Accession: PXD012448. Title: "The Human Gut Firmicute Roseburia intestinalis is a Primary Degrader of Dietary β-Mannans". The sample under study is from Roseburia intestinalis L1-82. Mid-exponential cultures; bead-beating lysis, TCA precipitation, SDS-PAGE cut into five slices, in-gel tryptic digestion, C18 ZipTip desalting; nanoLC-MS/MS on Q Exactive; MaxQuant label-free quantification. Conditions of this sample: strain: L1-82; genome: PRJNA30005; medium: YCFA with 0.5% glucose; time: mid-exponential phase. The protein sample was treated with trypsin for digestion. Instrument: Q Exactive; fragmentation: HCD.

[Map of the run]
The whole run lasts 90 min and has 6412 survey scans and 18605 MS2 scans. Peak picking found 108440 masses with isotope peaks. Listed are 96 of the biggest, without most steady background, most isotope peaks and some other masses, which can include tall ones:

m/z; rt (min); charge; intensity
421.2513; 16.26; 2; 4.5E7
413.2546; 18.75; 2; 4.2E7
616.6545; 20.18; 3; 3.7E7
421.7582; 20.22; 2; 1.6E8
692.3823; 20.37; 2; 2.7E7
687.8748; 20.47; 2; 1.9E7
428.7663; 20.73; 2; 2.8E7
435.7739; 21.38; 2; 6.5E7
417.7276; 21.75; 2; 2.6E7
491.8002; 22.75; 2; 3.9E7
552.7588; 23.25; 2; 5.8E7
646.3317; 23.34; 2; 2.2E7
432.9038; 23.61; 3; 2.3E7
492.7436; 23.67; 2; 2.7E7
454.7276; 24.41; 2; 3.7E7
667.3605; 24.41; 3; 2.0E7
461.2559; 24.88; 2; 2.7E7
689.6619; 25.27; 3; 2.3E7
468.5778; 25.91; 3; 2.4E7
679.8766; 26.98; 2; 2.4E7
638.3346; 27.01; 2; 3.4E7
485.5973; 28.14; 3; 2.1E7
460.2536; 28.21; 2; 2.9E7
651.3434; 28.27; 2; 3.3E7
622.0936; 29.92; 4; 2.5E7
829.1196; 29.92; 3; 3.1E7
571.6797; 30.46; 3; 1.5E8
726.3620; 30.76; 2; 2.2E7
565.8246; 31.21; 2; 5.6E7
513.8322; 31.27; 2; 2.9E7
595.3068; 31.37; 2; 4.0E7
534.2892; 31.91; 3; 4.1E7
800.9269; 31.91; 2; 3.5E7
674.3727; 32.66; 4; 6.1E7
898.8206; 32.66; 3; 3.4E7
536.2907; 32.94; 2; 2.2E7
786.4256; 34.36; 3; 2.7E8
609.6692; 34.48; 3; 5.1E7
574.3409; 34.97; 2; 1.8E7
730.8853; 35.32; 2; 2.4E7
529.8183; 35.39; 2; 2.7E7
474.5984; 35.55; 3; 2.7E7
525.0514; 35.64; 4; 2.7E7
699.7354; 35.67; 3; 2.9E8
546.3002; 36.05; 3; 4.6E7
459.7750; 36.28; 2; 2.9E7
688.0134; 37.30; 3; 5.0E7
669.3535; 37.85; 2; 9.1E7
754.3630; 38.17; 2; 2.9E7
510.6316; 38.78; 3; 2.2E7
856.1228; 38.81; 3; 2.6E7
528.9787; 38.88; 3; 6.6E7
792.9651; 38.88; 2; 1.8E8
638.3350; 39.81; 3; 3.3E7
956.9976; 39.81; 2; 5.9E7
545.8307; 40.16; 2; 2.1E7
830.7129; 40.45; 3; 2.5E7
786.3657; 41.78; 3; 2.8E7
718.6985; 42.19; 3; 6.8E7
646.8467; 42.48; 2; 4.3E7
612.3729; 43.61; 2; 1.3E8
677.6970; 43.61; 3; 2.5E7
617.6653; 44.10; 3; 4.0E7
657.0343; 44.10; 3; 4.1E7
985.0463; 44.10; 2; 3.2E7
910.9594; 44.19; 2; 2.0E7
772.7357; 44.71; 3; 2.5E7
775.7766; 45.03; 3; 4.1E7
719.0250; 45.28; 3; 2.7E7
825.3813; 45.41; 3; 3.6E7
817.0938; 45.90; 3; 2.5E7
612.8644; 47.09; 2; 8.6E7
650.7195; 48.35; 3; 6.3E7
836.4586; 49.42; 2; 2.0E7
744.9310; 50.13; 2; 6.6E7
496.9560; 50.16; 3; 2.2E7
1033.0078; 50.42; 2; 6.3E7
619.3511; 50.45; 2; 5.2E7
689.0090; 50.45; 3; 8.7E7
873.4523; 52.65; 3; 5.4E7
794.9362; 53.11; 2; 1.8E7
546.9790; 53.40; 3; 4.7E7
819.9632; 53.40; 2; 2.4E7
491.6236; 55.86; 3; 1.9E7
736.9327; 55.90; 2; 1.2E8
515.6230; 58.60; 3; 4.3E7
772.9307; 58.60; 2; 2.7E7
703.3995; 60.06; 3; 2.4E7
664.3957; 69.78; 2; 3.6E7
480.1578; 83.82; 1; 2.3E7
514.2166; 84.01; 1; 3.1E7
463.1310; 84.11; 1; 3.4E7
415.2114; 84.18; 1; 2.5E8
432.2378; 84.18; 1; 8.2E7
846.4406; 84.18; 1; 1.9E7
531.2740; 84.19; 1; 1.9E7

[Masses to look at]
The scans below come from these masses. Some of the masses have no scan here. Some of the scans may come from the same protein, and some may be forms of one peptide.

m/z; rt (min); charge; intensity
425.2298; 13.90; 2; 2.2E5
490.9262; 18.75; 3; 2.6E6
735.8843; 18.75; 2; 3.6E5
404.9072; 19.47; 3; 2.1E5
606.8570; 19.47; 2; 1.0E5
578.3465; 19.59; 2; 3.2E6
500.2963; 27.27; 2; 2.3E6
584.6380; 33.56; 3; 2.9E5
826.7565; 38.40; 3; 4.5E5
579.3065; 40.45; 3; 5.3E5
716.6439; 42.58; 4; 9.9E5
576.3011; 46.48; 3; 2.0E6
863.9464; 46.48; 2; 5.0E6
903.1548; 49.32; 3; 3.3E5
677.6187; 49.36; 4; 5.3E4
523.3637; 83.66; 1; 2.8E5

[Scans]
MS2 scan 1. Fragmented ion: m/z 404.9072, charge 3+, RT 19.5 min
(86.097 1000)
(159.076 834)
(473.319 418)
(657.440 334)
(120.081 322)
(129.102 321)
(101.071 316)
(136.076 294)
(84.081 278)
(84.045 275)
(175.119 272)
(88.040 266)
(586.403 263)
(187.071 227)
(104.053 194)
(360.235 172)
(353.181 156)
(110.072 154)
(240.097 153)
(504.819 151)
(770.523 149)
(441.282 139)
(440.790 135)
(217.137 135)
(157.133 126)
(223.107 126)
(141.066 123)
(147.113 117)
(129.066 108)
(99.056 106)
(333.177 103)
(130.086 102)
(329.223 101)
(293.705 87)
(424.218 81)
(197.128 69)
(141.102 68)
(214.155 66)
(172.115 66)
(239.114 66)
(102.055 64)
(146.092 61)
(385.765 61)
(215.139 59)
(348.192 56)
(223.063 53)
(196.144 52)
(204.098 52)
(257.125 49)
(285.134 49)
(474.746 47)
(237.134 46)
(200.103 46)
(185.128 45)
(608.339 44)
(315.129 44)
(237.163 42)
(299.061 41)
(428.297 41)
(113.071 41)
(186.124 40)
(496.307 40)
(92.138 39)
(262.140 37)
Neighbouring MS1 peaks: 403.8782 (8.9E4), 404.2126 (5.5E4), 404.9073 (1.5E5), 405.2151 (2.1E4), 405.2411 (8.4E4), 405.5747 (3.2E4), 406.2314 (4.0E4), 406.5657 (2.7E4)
Fragment annotation: {"y1 +R": 175.119, "y2 +K(cam)": 360.235, "y3 +I": 473.319, "y3++": 237.163, "y4 +I": 586.403, "y4++": 293.705, "y5 +A": 657.440, "y5++": 329.223, "y6 +L": 770.523, "y6++": 385.765, "b2 +DA": 187.071, "b3 +Q": 315.129, "y7-NH3++": 441.282, "a1": 88.040, "a2": 159.076, "LA-CO internal": 157.133, "LA internal": 185.128, "AQ internal": 200.103, "QQ internal": 257.125, "Q-NH3 immonium": 84.045, "L/I immonium": 86.097, "Q immonium": 101.071}
Ranking:
#1 DAQQLAIIK(cam)R 90%

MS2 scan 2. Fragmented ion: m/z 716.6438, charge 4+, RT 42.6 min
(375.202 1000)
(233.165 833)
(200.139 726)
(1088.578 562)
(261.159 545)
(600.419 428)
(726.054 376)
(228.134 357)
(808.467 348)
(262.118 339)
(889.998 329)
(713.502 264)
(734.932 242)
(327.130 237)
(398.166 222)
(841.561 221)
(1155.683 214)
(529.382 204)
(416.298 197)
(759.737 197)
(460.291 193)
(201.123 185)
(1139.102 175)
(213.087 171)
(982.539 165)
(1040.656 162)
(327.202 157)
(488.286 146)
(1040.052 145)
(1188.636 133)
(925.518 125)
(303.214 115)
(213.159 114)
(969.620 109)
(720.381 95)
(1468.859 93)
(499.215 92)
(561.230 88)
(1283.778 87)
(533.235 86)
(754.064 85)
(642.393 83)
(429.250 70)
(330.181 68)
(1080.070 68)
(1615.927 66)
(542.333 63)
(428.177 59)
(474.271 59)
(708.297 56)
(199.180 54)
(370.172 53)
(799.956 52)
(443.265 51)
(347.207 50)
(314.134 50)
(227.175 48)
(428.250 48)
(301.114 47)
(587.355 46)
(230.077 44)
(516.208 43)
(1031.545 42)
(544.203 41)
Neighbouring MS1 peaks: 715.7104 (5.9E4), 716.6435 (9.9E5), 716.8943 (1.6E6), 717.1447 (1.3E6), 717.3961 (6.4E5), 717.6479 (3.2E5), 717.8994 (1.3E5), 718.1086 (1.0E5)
Fragment annotation: {"y2 +KR": 303.214, "y3 +I": 416.298, "y4 +I": 529.382, "y5 +A": 600.419, "y6 +L": 713.502, "y7 +Q": 841.561, "y8 +Q": 969.620, "y9 +A": 1040.656, "y10 +D": 1155.683, "y11 +K": 1283.778, "y11++": 642.393, "y13 +GQ": 1468.859, "y13++": 734.932, "y14 +F": 1615.927, "y14++": 808.467, "y15++ +Y": 889.998, "y16++ +A": 925.518, "y17++ +N": 982.539, "y18++ +D": 1040.052, "y19++ +P": 1088.578, "y19+++": 726.054, "y20++ +T": 1139.102, "y20+++": 759.737, "y21++ +V": 1188.636, "b2 +LF": 261.159, "b3 +N": 375.202, "b4 +I": 488.286, "b5 +V": 587.355, "y3-NH3++": 200.139, "y14-NH3++": 799.956, "y18-NH3++": 1031.545, "y19-NH3++": 1080.070, "a2": 233.165, "a3": 347.207, "a4": 460.291, "II-CO internal": 199.180, "VT internal": 201.123, "PD internal": 213.087, "IV internal": 213.159, "II internal": 227.175, "NI internal": 228.134, "DN internal": 230.077, "FN internal": 262.118, "DNA internal": 301.114, "TPD internal": 314.134, "PDN internal": 327.130, "NIV internal": 327.202, "PDNA internal": 398.166, "TPDN internal": 428.177, "NIVT internal": 428.250, "FNIV internal": 474.271, "PDNAY internal": 561.230, "PDNAYF internal": 708.297}
Ranking:
#1 LFNIVTPDNAYFGQKDAQQLAIIKR 99%

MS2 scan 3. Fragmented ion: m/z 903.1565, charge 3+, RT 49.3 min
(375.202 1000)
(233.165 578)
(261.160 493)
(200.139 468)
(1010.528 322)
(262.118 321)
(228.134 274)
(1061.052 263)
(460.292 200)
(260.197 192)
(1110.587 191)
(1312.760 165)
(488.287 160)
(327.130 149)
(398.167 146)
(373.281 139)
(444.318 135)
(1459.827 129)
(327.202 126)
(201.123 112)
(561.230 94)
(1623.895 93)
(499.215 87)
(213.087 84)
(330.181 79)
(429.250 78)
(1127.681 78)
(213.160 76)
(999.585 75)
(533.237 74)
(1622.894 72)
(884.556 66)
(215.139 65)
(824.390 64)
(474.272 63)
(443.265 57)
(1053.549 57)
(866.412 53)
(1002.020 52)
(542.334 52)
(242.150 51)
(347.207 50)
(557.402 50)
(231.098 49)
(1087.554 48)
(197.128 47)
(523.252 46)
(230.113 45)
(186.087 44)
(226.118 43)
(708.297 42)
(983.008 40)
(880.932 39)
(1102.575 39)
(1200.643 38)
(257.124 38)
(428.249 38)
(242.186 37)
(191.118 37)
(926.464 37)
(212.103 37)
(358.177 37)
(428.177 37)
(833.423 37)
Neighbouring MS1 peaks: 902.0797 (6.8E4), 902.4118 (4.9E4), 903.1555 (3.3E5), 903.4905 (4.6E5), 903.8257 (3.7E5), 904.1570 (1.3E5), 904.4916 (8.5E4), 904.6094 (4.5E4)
Compared with scan 2, this peptide measures about 156.10 Da lighter. The peaks in common include that scan's b2, b3 and b4. Shifted by that mass: that scan's y3 to 260.197 (y2 here), y4 to 373.281 (y3 here), y5 to 444.318 (y4 here), y6 to 557.402 (y5 here), y9 to 884.556 (y8 here).
Fragment annotation: {"y2 +IK": 260.197, "y3 +I": 373.281, "y4 +A": 444.318, "y5 +L": 557.402, "y8 +AQQ": 884.556, "y9 +D": 999.585, "y10 +K": 1127.681, "y12 +GQ": 1312.760, "y13 +F": 1459.827, "y14 +Y": 1622.894, "y18++": 1010.528, "y19++ +T": 1061.052, "y20++ +V": 1110.587, "b2 +LF": 261.160, "b3 +N": 375.202, "b4 +I": 488.287, "y2-H2O": 242.186, "y18-NH3++": 1002.020, "b3-NH3": 358.177, "a2": 233.165, "a3": 347.207, "a4": 460.292, "NA internal": 186.087, "NI-CO internal": 200.139, "VT internal": 201.123, "PD internal": 213.087, "IV internal": 213.160, "NI internal": 228.134, "QL internal": 242.150, "QQ internal": 257.124, "FN internal": 262.118, "PDN internal": 327.130, "NIV internal": 327.202, "PDNA internal": 398.167, "TPDN internal": 428.177, "NIVT internal": 428.249, "FNIV internal": 474.272, "PDNAY internal": 561.230, "PDNAYF internal": 708.297, "y14 13C": 1623.895}
Ranking:
#1 LFNIVTPDNAYFGQKDAQQLAIIK 99%

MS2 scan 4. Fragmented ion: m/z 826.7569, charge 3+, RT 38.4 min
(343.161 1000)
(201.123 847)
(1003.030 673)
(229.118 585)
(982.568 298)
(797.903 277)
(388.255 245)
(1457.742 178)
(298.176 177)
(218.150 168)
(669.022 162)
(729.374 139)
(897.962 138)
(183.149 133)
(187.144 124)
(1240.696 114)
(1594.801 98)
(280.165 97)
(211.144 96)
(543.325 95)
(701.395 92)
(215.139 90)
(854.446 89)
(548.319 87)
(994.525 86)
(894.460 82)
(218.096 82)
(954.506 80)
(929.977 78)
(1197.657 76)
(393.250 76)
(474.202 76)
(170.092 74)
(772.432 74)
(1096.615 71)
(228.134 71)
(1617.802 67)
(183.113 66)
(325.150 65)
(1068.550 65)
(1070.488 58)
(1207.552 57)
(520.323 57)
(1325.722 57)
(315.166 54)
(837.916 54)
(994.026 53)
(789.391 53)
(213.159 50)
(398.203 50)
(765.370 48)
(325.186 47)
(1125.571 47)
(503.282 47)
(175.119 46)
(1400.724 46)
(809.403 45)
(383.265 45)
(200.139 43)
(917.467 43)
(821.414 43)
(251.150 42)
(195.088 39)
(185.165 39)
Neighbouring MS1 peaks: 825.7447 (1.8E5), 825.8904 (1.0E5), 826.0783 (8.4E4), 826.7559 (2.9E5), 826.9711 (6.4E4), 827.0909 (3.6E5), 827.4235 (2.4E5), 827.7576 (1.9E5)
Fragment annotation: {"y2 +AK": 218.150, "y4 +GL": 388.255, "y5 +D": 503.282, "y8 +REE": 917.467, "y11 +PII": 1240.696, "y12 +C(cam)": 1400.724, "y13 +G": 1457.742, "y13++": 729.374, "y14 +H": 1594.801, "y14++": 797.903, "y15++ +I": 854.446, "y16++ +S": 897.962, "y17++ +L": 954.506, "y18++ +P": 1003.030, "y19++ +M": 1068.550, "y20++ +N": 1125.571, "b2 +DL": 229.118, "b3 +N": 343.161, "b4 +M": 474.202, "y2-H2O": 200.139, "y14-NH3++": 789.391, "y18-H2O++": 994.026, "y18-NH3++": 994.525, "b3-H2O": 325.150, "a2": 201.123, "a3": 315.166, "PL-CO internal": 183.149, "HG internal": 195.088, "PL internal": 211.144, "LN internal": 228.134, "IH internal": 251.150, "PLS-H2O internal": 280.165, "PLS internal": 298.176, "PLSIH internal": 548.319}
Ranking:
#1 DLNMPLSIHGC(cam)PIIREEDGLAK 99%

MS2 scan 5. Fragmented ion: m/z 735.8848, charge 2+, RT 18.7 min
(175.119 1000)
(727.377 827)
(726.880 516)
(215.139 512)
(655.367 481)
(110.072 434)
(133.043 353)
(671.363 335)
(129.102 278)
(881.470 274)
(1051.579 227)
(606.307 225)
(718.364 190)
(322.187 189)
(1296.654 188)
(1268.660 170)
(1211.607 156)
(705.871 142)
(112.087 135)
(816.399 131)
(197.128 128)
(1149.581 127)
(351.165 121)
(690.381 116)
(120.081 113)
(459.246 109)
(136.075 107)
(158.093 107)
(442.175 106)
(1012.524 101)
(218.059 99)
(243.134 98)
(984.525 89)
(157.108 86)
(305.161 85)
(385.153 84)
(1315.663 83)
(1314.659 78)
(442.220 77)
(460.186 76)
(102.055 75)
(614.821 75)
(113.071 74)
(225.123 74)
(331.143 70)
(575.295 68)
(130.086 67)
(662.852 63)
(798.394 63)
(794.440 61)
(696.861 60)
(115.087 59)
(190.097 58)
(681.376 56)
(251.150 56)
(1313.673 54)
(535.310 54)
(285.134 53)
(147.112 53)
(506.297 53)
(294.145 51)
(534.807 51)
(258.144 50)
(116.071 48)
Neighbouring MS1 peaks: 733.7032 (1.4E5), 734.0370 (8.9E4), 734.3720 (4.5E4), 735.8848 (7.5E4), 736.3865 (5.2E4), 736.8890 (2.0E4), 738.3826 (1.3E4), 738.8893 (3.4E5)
Fragment annotation: {"y1 +R": 175.119, "y2 +F": 322.187, "y3 +H": 459.246, "y5 +PV": 655.367, "y8++ +LSR": 506.297, "y9++ +G": 534.807, "y10++ +C(cam)": 614.821, "y11++ +L": 671.363, "b2 +EL": 243.134, "b4 +C(cam)G": 460.186, "b7 +LSR": 816.399, "b9 +PV": 1012.524, "b10 +H": 1149.581, "b10++": 575.295, "b11 +F": 1296.654, "y1-H2O": 157.108, "y1-NH3": 158.093, "y2-NH3": 305.161, "y3-NH3": 442.220, "y6-NH3": 794.440, "y7-NH3": 881.470, "y9-NH3": 1051.579, "y10-NH3": 1211.607, "y10-NH3++": 606.307, "y11-NH3++": 662.852, "b2-H2O": 225.123, "b3-H2O": 385.153, "b4-H2O": 442.175, "b7-H2O": 798.394, "a1": 102.055, "a2": 215.139, "a9": 984.525, "a11": 1268.660, "parent-H2O++": 726.880, "parent-NH3++": 727.377, "PV internal": 197.128, "C(cam)G internal": 218.059, "GLS internal": 258.144, "HF internal": 285.134, "LC(cam)G internal": 331.143, "H immonium": 110.072, "R-NH3 immonium": 112.087, "F immonium": 120.081, "C(cam) immonium": 133.043, "y9++ 13C": 535.310}
Ranking:
#1 ELC(cam)GLSRPVHFR 99%

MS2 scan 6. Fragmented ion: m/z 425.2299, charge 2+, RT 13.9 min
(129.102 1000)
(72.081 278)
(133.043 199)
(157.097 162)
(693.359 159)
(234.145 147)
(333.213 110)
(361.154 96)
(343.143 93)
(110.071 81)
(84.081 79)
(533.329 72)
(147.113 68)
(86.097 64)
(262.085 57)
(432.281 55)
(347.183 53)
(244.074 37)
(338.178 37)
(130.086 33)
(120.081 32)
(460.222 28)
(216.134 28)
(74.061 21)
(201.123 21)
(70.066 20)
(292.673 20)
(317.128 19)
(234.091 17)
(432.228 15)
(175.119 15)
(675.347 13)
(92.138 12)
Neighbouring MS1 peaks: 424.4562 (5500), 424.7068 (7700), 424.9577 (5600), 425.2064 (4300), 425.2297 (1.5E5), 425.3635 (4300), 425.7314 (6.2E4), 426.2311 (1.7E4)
Fragment annotation: {"y1 +K": 147.113, "y2 +S": 234.145, "y3 +V": 333.213, "y4 +V": 432.281, "y5 +T": 533.329, "y6 +C(cam)": 693.359, "y6++": 347.183, "b2 +GV": 157.097, "b3 +C(cam)": 317.128, "y1-NH3": 130.086, "y2-H2O": 216.134, "y6-H2O": 675.347, "y6-H2O++": 338.178, "a2": 129.102, "TV internal": 201.123, "C(cam)T-CO internal": 234.091, "C(cam)T-H2O internal": 244.074, "C(cam)T internal": 262.085, "VC(cam)T-H2O internal": 343.143, "VC(cam)T internal": 361.154, "VC(cam)TV internal": 460.222, "V immonium": 72.081, "T immonium": 74.061, "K-NH3 immonium": 84.081, "C(cam) immonium": 133.043}
Ranking:
#1 GVC(cam)TVVSK 99%

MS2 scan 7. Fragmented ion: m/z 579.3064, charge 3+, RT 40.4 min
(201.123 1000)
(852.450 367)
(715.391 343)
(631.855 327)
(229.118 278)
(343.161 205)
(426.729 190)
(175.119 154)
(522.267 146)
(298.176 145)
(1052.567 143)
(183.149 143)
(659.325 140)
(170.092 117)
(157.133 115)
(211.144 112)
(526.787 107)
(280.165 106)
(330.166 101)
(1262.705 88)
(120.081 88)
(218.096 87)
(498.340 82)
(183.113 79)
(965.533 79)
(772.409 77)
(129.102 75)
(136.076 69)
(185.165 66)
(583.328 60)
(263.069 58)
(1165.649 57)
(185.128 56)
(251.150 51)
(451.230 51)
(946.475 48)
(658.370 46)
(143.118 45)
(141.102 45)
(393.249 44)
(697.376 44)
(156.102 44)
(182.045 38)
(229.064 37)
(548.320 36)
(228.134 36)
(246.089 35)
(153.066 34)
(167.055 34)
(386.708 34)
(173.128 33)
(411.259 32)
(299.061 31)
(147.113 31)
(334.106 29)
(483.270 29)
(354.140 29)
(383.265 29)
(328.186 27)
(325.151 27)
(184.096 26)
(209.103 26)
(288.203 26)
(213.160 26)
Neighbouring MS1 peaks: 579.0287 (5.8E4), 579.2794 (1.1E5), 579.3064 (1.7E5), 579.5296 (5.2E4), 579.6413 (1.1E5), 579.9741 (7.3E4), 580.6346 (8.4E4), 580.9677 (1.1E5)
Relative to scan 4, the neutral mass is about 742.35 Da lighter. The peaks in common include scan 4's b2 and b3. Moved by the same mass: that scan's y8 to 175.119 (y1 here), y11 to 498.340 (y4 here), y12 to 658.370 (y5 here), y13 to 715.391 (y6 here), y14 to 852.450 (y7 here).
Fragment annotation: {"y1 +R": 175.119, "y2 +I": 288.203, "y4 +PI": 498.340, "y5 +C(cam)": 658.370, "y6 +G": 715.391, "y7 +H": 852.450, "y7++": 426.729, "y8 +I": 965.533, "y8++": 483.270, "y9 +S": 1052.567, "y9++": 526.787, "y10 +L": 1165.649, "y10++": 583.328, "y11 +P": 1262.705, "y11++": 631.855, "y12++ +M": 697.376, "b2 +DL": 229.118, "b3 +N": 343.161, "b3-H2O": 325.151, "a2": 201.123, "PL-CO internal": 183.149, "PL internal": 211.144, "NM-CO internal": 218.096, "LN internal": 228.134, "NM internal": 246.089, "IH internal": 251.150, "PLS-H2O internal": 280.165, "PLS internal": 298.176, "PLSI internal": 411.259, "PLSIH internal": 548.320}
Ranking:
#1 DLNMPLSIHGC(cam)PIIR 99%

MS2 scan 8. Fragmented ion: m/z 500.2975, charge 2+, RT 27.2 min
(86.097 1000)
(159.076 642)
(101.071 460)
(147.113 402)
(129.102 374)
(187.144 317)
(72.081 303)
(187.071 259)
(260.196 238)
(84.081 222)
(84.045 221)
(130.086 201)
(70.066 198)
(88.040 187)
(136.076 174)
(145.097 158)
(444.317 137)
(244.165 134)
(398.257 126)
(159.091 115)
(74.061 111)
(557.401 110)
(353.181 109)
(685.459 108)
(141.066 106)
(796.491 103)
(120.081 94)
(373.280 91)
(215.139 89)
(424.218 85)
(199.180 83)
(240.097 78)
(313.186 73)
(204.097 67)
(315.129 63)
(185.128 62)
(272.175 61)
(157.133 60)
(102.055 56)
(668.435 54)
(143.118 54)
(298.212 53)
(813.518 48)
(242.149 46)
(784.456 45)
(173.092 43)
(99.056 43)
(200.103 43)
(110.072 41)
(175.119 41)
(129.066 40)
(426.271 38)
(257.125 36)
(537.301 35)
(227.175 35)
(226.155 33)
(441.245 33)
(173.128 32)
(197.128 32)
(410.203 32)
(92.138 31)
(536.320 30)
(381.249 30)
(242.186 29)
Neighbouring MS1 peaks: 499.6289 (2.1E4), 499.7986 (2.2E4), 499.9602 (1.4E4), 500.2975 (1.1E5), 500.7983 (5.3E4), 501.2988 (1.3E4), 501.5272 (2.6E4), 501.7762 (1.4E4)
Against scan 1, this peptide measures about 213.12 Da lighter. The peaks in common include scan 1's b2 and b3. Moved by the same mass: scan 1's y2 to 147.113 (y1 here), y3 to 260.196 (y2 here), y4 to 373.280 (y3 here), y5 to 444.317 (y4 here), y6 to 557.401 (y5 here).
Fragment annotation: {"y1 +K": 147.113, "y2 +I": 260.196, "y3 +I": 373.280, "y4 +A": 444.317, "y5 +L": 557.401, "y6 +Q": 685.459, "y7 +Q": 813.518, "b2 +DA": 187.071, "b3 +Q": 315.129, "y1-H2O": 129.102, "y1-NH3": 130.086, "y2-H2O": 242.186, "y6-NH3": 668.435, "y7-NH3": 796.491, "a1": 88.040, "a2": 159.076, "LA-CO internal": 157.133, "LA internal": 185.128, "II-CO internal": 199.180, "AQ internal": 200.103, "II internal": 227.175, "QL internal": 242.149, "QQ internal": 257.125, "LAI internal": 298.212, "QLA internal": 313.186, "QLAI internal": 426.271, "AQQL internal": 441.245, "Q-NH3 immonium": 84.045, "K-NH3 immonium": 84.081, "L/I immonium": 86.097, "Q immonium": 101.071}
Ranking:
#1 DAQQLAIIK 99%

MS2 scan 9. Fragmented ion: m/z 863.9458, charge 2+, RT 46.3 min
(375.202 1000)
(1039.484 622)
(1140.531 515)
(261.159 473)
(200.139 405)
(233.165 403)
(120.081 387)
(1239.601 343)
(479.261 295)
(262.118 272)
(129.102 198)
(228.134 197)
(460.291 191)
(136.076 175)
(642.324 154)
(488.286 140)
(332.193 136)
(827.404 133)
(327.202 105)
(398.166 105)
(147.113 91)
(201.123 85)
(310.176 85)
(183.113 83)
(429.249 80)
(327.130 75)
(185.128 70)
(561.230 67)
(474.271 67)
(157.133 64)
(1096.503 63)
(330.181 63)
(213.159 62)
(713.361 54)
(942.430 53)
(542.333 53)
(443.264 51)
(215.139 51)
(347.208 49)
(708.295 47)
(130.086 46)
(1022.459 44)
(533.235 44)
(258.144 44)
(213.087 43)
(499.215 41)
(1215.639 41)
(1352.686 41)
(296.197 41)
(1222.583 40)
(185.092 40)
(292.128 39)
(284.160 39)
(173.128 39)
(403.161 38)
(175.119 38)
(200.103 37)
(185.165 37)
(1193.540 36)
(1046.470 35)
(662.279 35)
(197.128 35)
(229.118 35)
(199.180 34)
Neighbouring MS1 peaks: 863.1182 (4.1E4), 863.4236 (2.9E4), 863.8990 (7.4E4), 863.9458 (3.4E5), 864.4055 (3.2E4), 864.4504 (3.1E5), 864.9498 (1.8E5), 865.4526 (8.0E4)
Against scan 3, this peptide measures about 980.57 Da lighter. The peaks in common include that scan's b2, b3 and b4. Shifted by that mass: that scan's y10 to 147.113 (y1 here), y12 to 332.193 (y3 here), y13 to 479.261 (y4 here), y14 to 642.324 (y5 here).
Fragment annotation: {"y1 +K": 147.113, "y3 +GQ": 332.193, "y4 +F": 479.261, "y5 +Y": 642.324, "y6 +A": 713.361, "y7 +N": 827.404, "y8 +D": 942.430, "y9 +P": 1039.484, "y10 +T": 1140.531, "y11 +V": 1239.601, "y12 +I": 1352.686, "b2 +LF": 261.159, "b3 +N": 375.202, "b4 +I": 488.286, "y1-H2O": 129.102, "y1-NH3": 130.086, "y2-NH3": 258.144, "y9-NH3": 1022.459, "y11-NH3": 1222.583, "a2": 233.165, "a3": 347.208, "a4": 460.291, "VT-CO internal": 173.128, "VT-H2O internal": 183.113, "PD-CO internal": 185.092, "IV-CO internal": 185.165, "NI-CO internal": 200.139, "VT internal": 201.123, "PD internal": 213.087, "IV internal": 213.159, "NI internal": 228.134, "FN internal": 262.118, "PDN internal": 327.130, "NIV internal": 327.202, "PDNA internal": 398.166, "FNIV internal": 474.271, "PDNAY internal": 561.230, "PDNAYF internal": 708.295, "F immonium": 120.081, "Y immonium": 136.076}
Ranking:
#1 LFNIVTPDNAYFGQK 99%

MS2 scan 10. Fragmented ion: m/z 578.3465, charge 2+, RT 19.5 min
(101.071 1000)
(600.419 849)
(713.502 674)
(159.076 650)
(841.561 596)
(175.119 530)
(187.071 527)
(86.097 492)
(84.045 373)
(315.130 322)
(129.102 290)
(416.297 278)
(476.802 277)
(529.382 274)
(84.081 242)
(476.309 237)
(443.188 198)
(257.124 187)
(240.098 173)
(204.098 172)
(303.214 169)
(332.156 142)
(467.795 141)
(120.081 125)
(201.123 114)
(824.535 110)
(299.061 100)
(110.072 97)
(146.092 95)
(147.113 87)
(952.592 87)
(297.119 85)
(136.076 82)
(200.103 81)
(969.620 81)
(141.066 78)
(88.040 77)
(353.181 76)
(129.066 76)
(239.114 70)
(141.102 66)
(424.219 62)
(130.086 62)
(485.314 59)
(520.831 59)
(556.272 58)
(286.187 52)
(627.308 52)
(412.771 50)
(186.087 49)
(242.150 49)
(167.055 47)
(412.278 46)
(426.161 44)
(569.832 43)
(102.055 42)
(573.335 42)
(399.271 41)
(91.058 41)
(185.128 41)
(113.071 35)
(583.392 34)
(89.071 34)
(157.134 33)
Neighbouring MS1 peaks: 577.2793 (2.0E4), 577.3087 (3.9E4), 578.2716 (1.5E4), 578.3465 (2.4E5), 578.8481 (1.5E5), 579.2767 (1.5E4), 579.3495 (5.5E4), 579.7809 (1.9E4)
Relative to scan 1, this peptide measures about 57.02 Da lighter. Shared peaks include that scan's b2, b3 and y1. Shifted by that mass: scan 1's y2 to 303.214, y3 to 416.297, y4 to 529.382, y5 to 600.419, y6 to 713.502.
Fragment annotation: {"y1 +R": 175.119, "y2 +K": 303.214, "y3 +I": 416.297, "y4 +I": 529.382, "y5 +A": 600.419, "y6 +L": 713.502, "y7 +Q": 841.561, "y8 +Q": 969.620, "y8++": 485.314, "y9++ +A": 520.831, "b2 +DA": 187.071, "b3 +Q": 315.130, "b4 +Q": 443.188, "b5 +L": 556.272, "b6 +A": 627.308, "y2-NH3": 286.187, "y3-NH3": 399.271, "y5-NH3": 583.392, "y7-NH3": 824.535, "y7-NH3++": 412.771, "y8-NH3": 952.592, "y8-NH3++": 476.802, "b3-H2O": 297.119, "b4-NH3": 426.161, "a1": 88.040, "a2": 159.076, "parent-NH3++": 569.832, "LA-CO internal": 157.134, "LA internal": 185.128, "AQ internal": 200.103, "QL internal": 242.150, "QQ internal": 257.124, "Q-NH3 immonium": 84.045, "K-NH3 immonium": 84.081, "L/I immonium": 86.097, "Q immonium": 101.071}
Ranking:
#1 DAQQLAIIKR 99%

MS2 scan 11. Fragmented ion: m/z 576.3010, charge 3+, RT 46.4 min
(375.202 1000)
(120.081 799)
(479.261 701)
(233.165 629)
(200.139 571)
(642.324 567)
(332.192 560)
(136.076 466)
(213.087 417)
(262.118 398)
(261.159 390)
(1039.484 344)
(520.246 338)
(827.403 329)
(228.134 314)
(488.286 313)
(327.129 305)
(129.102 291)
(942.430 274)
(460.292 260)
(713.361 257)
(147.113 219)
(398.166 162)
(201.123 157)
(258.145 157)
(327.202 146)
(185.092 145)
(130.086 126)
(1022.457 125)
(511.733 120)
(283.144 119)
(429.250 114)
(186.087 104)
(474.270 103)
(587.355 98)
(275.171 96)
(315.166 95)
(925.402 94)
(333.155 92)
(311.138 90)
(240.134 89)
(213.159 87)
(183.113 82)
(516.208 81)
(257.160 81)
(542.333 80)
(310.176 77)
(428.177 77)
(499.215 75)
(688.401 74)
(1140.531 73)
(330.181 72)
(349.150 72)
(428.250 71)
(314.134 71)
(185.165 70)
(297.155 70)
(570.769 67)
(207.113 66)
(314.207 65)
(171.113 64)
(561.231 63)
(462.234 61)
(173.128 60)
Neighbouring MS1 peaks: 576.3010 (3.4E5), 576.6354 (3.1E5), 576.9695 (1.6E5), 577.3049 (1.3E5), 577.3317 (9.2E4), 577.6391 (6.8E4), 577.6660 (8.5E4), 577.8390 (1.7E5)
The same neutral mass as scan 9, at another charge and at about the same time. Recurring here: that scan's y3, y4, y5, y6, y7, y8, y9 and y10.
Fragment annotation: {"y1 +K": 147.113, "y2 +Q": 275.171, "y3 +G": 332.192, "y4 +F": 479.261, "y4++": 240.134, "y5 +Y": 642.324, "y6 +A": 713.361, "y7 +N": 827.403, "y8 +D": 942.430, "y9 +P": 1039.484, "y9++": 520.246, "y10 +T": 1140.531, "y10++": 570.769, "b2 +LF": 261.159, "b3 +N": 375.202, "b4 +I": 488.286, "b5 +V": 587.355, "b6 +T": 688.401, "y1-H2O": 129.102, "y1-NH3": 130.086, "y2-H2O": 257.160, "y2-NH3": 258.145, "y3-NH3": 315.166, "y4-NH3": 462.234, "y8-NH3": 925.402, "y9-NH3": 1022.457, "y9-NH3++": 511.733, "a2": 233.165, "a4": 460.292, "VT-CO internal": 173.128, "VT-H2O internal": 183.113, "PD-CO internal": 185.092, "IV-CO internal": 185.165, "NA internal": 186.087, "NI-CO internal": 200.139, "VT internal": 201.123, "PD internal": 213.087, "IV internal": 213.159, "NI internal": 228.134, "FN internal": 262.118, "YF-CO internal": 283.144, "YF internal": 311.138, "TPD internal": 314.134, "IVT internal": 314.207, "PDN internal": 327.129, "NIV internal": 327.202, "FGQ internal": 333.155, "NAY internal": 349.150, "PDNA internal": 398.166, "TPDN internal": 428.177, "NIVT internal": 428.250, "FNIV internal": 474.270, "PDNAY internal": 561.231, "F immonium": 120.081, "Y immonium": 136.076}
Ranking:
#1 LFNIVTPDNAYFGQK 99%

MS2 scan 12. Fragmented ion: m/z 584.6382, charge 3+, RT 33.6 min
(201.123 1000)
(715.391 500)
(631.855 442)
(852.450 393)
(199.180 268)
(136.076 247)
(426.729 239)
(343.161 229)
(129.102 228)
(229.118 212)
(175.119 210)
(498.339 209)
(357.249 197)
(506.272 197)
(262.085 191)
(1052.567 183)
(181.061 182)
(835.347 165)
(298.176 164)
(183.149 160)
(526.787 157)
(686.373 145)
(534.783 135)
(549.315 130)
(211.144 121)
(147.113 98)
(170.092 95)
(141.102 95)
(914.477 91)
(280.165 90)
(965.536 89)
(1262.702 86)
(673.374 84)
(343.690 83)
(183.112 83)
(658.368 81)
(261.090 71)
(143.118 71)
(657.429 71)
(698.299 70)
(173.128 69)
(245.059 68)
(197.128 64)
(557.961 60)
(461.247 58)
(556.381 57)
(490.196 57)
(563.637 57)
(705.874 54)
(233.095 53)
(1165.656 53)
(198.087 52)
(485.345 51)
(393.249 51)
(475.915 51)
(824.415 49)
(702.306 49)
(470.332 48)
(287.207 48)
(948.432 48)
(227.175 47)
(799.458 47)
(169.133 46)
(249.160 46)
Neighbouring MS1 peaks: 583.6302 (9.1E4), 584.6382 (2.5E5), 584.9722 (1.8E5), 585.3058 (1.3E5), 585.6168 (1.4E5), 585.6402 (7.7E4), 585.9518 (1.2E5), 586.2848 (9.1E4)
Against scan 7, the neutral mass is about 16.00 Da heavier. Shared peaks include scan 7's y7, y7++, y8, y9, y9++, y10, y11 and y11++.
Fragment annotation: {"y1 +R": 175.119, "y4 +PII": 498.339, "y5 +C(cam)": 658.368, "y6 +G": 715.391, "y7 +H": 852.450, "y7++": 426.729, "y8 +I": 965.536, "y9 +S": 1052.567, "y9++": 526.787, "y10 +L": 1165.656, "y11 +P": 1262.702, "y11++": 631.855, "b2 +DL": 229.118, "b3 +N": 343.161, "b4 +M(ox)": 490.196, "a2": 201.123, "PL-CO internal": 183.149, "II-CO internal": 199.180, "PL internal": 211.144, "II internal": 227.175, "NM(ox) internal": 262.085, "PLS-H2O internal": 280.165, "PLS internal": 298.176}
Ranking:
#1 DLNM(ox)PLSIHGC(cam)PIIR 99%

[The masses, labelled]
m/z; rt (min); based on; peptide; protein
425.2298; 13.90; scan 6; GVC(cam)TVVSK; panC
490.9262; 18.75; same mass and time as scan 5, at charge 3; ELC(cam)GLSRPVHFR; panC
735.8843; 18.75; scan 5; ELC(cam)GLSRPVHFR; panC
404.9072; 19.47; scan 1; DAQQLAIIK(cam)R; panC
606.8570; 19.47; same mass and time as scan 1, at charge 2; DAQQLAIIK(cam)R; panC
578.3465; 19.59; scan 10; DAQQLAIIKR; panC
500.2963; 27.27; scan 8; DAQQLAIIK; panC
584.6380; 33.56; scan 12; DLNM(ox)PLSIHGC(cam)PIIR; panC
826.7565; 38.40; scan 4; DLNMPLSIHGC(cam)PIIREEDGLAK; panC
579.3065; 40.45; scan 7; DLNMPLSIHGC(cam)PIIR; panC
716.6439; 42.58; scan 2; LFNIVTPDNAYFGQKDAQQLAIIKR; panC
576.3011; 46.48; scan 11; LFNIVTPDNAYFGQK; panC
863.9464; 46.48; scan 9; LFNIVTPDNAYFGQK; panC
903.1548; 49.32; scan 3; LFNIVTPDNAYFGQKDAQQLAIIK; panC
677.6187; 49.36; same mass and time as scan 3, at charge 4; LFNIVTPDNAYFGQKDAQQLAIIK; panC
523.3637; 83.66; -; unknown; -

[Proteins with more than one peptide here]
- Scans 1, 2, 3, 4, 5, 6, 7, 8, 9, 10, 11 and 12: 9 peptides of Pantothenate synthetase (panC, C7GCJ0). These scans cover residues 115-159 and 163-184 of its 281 residues.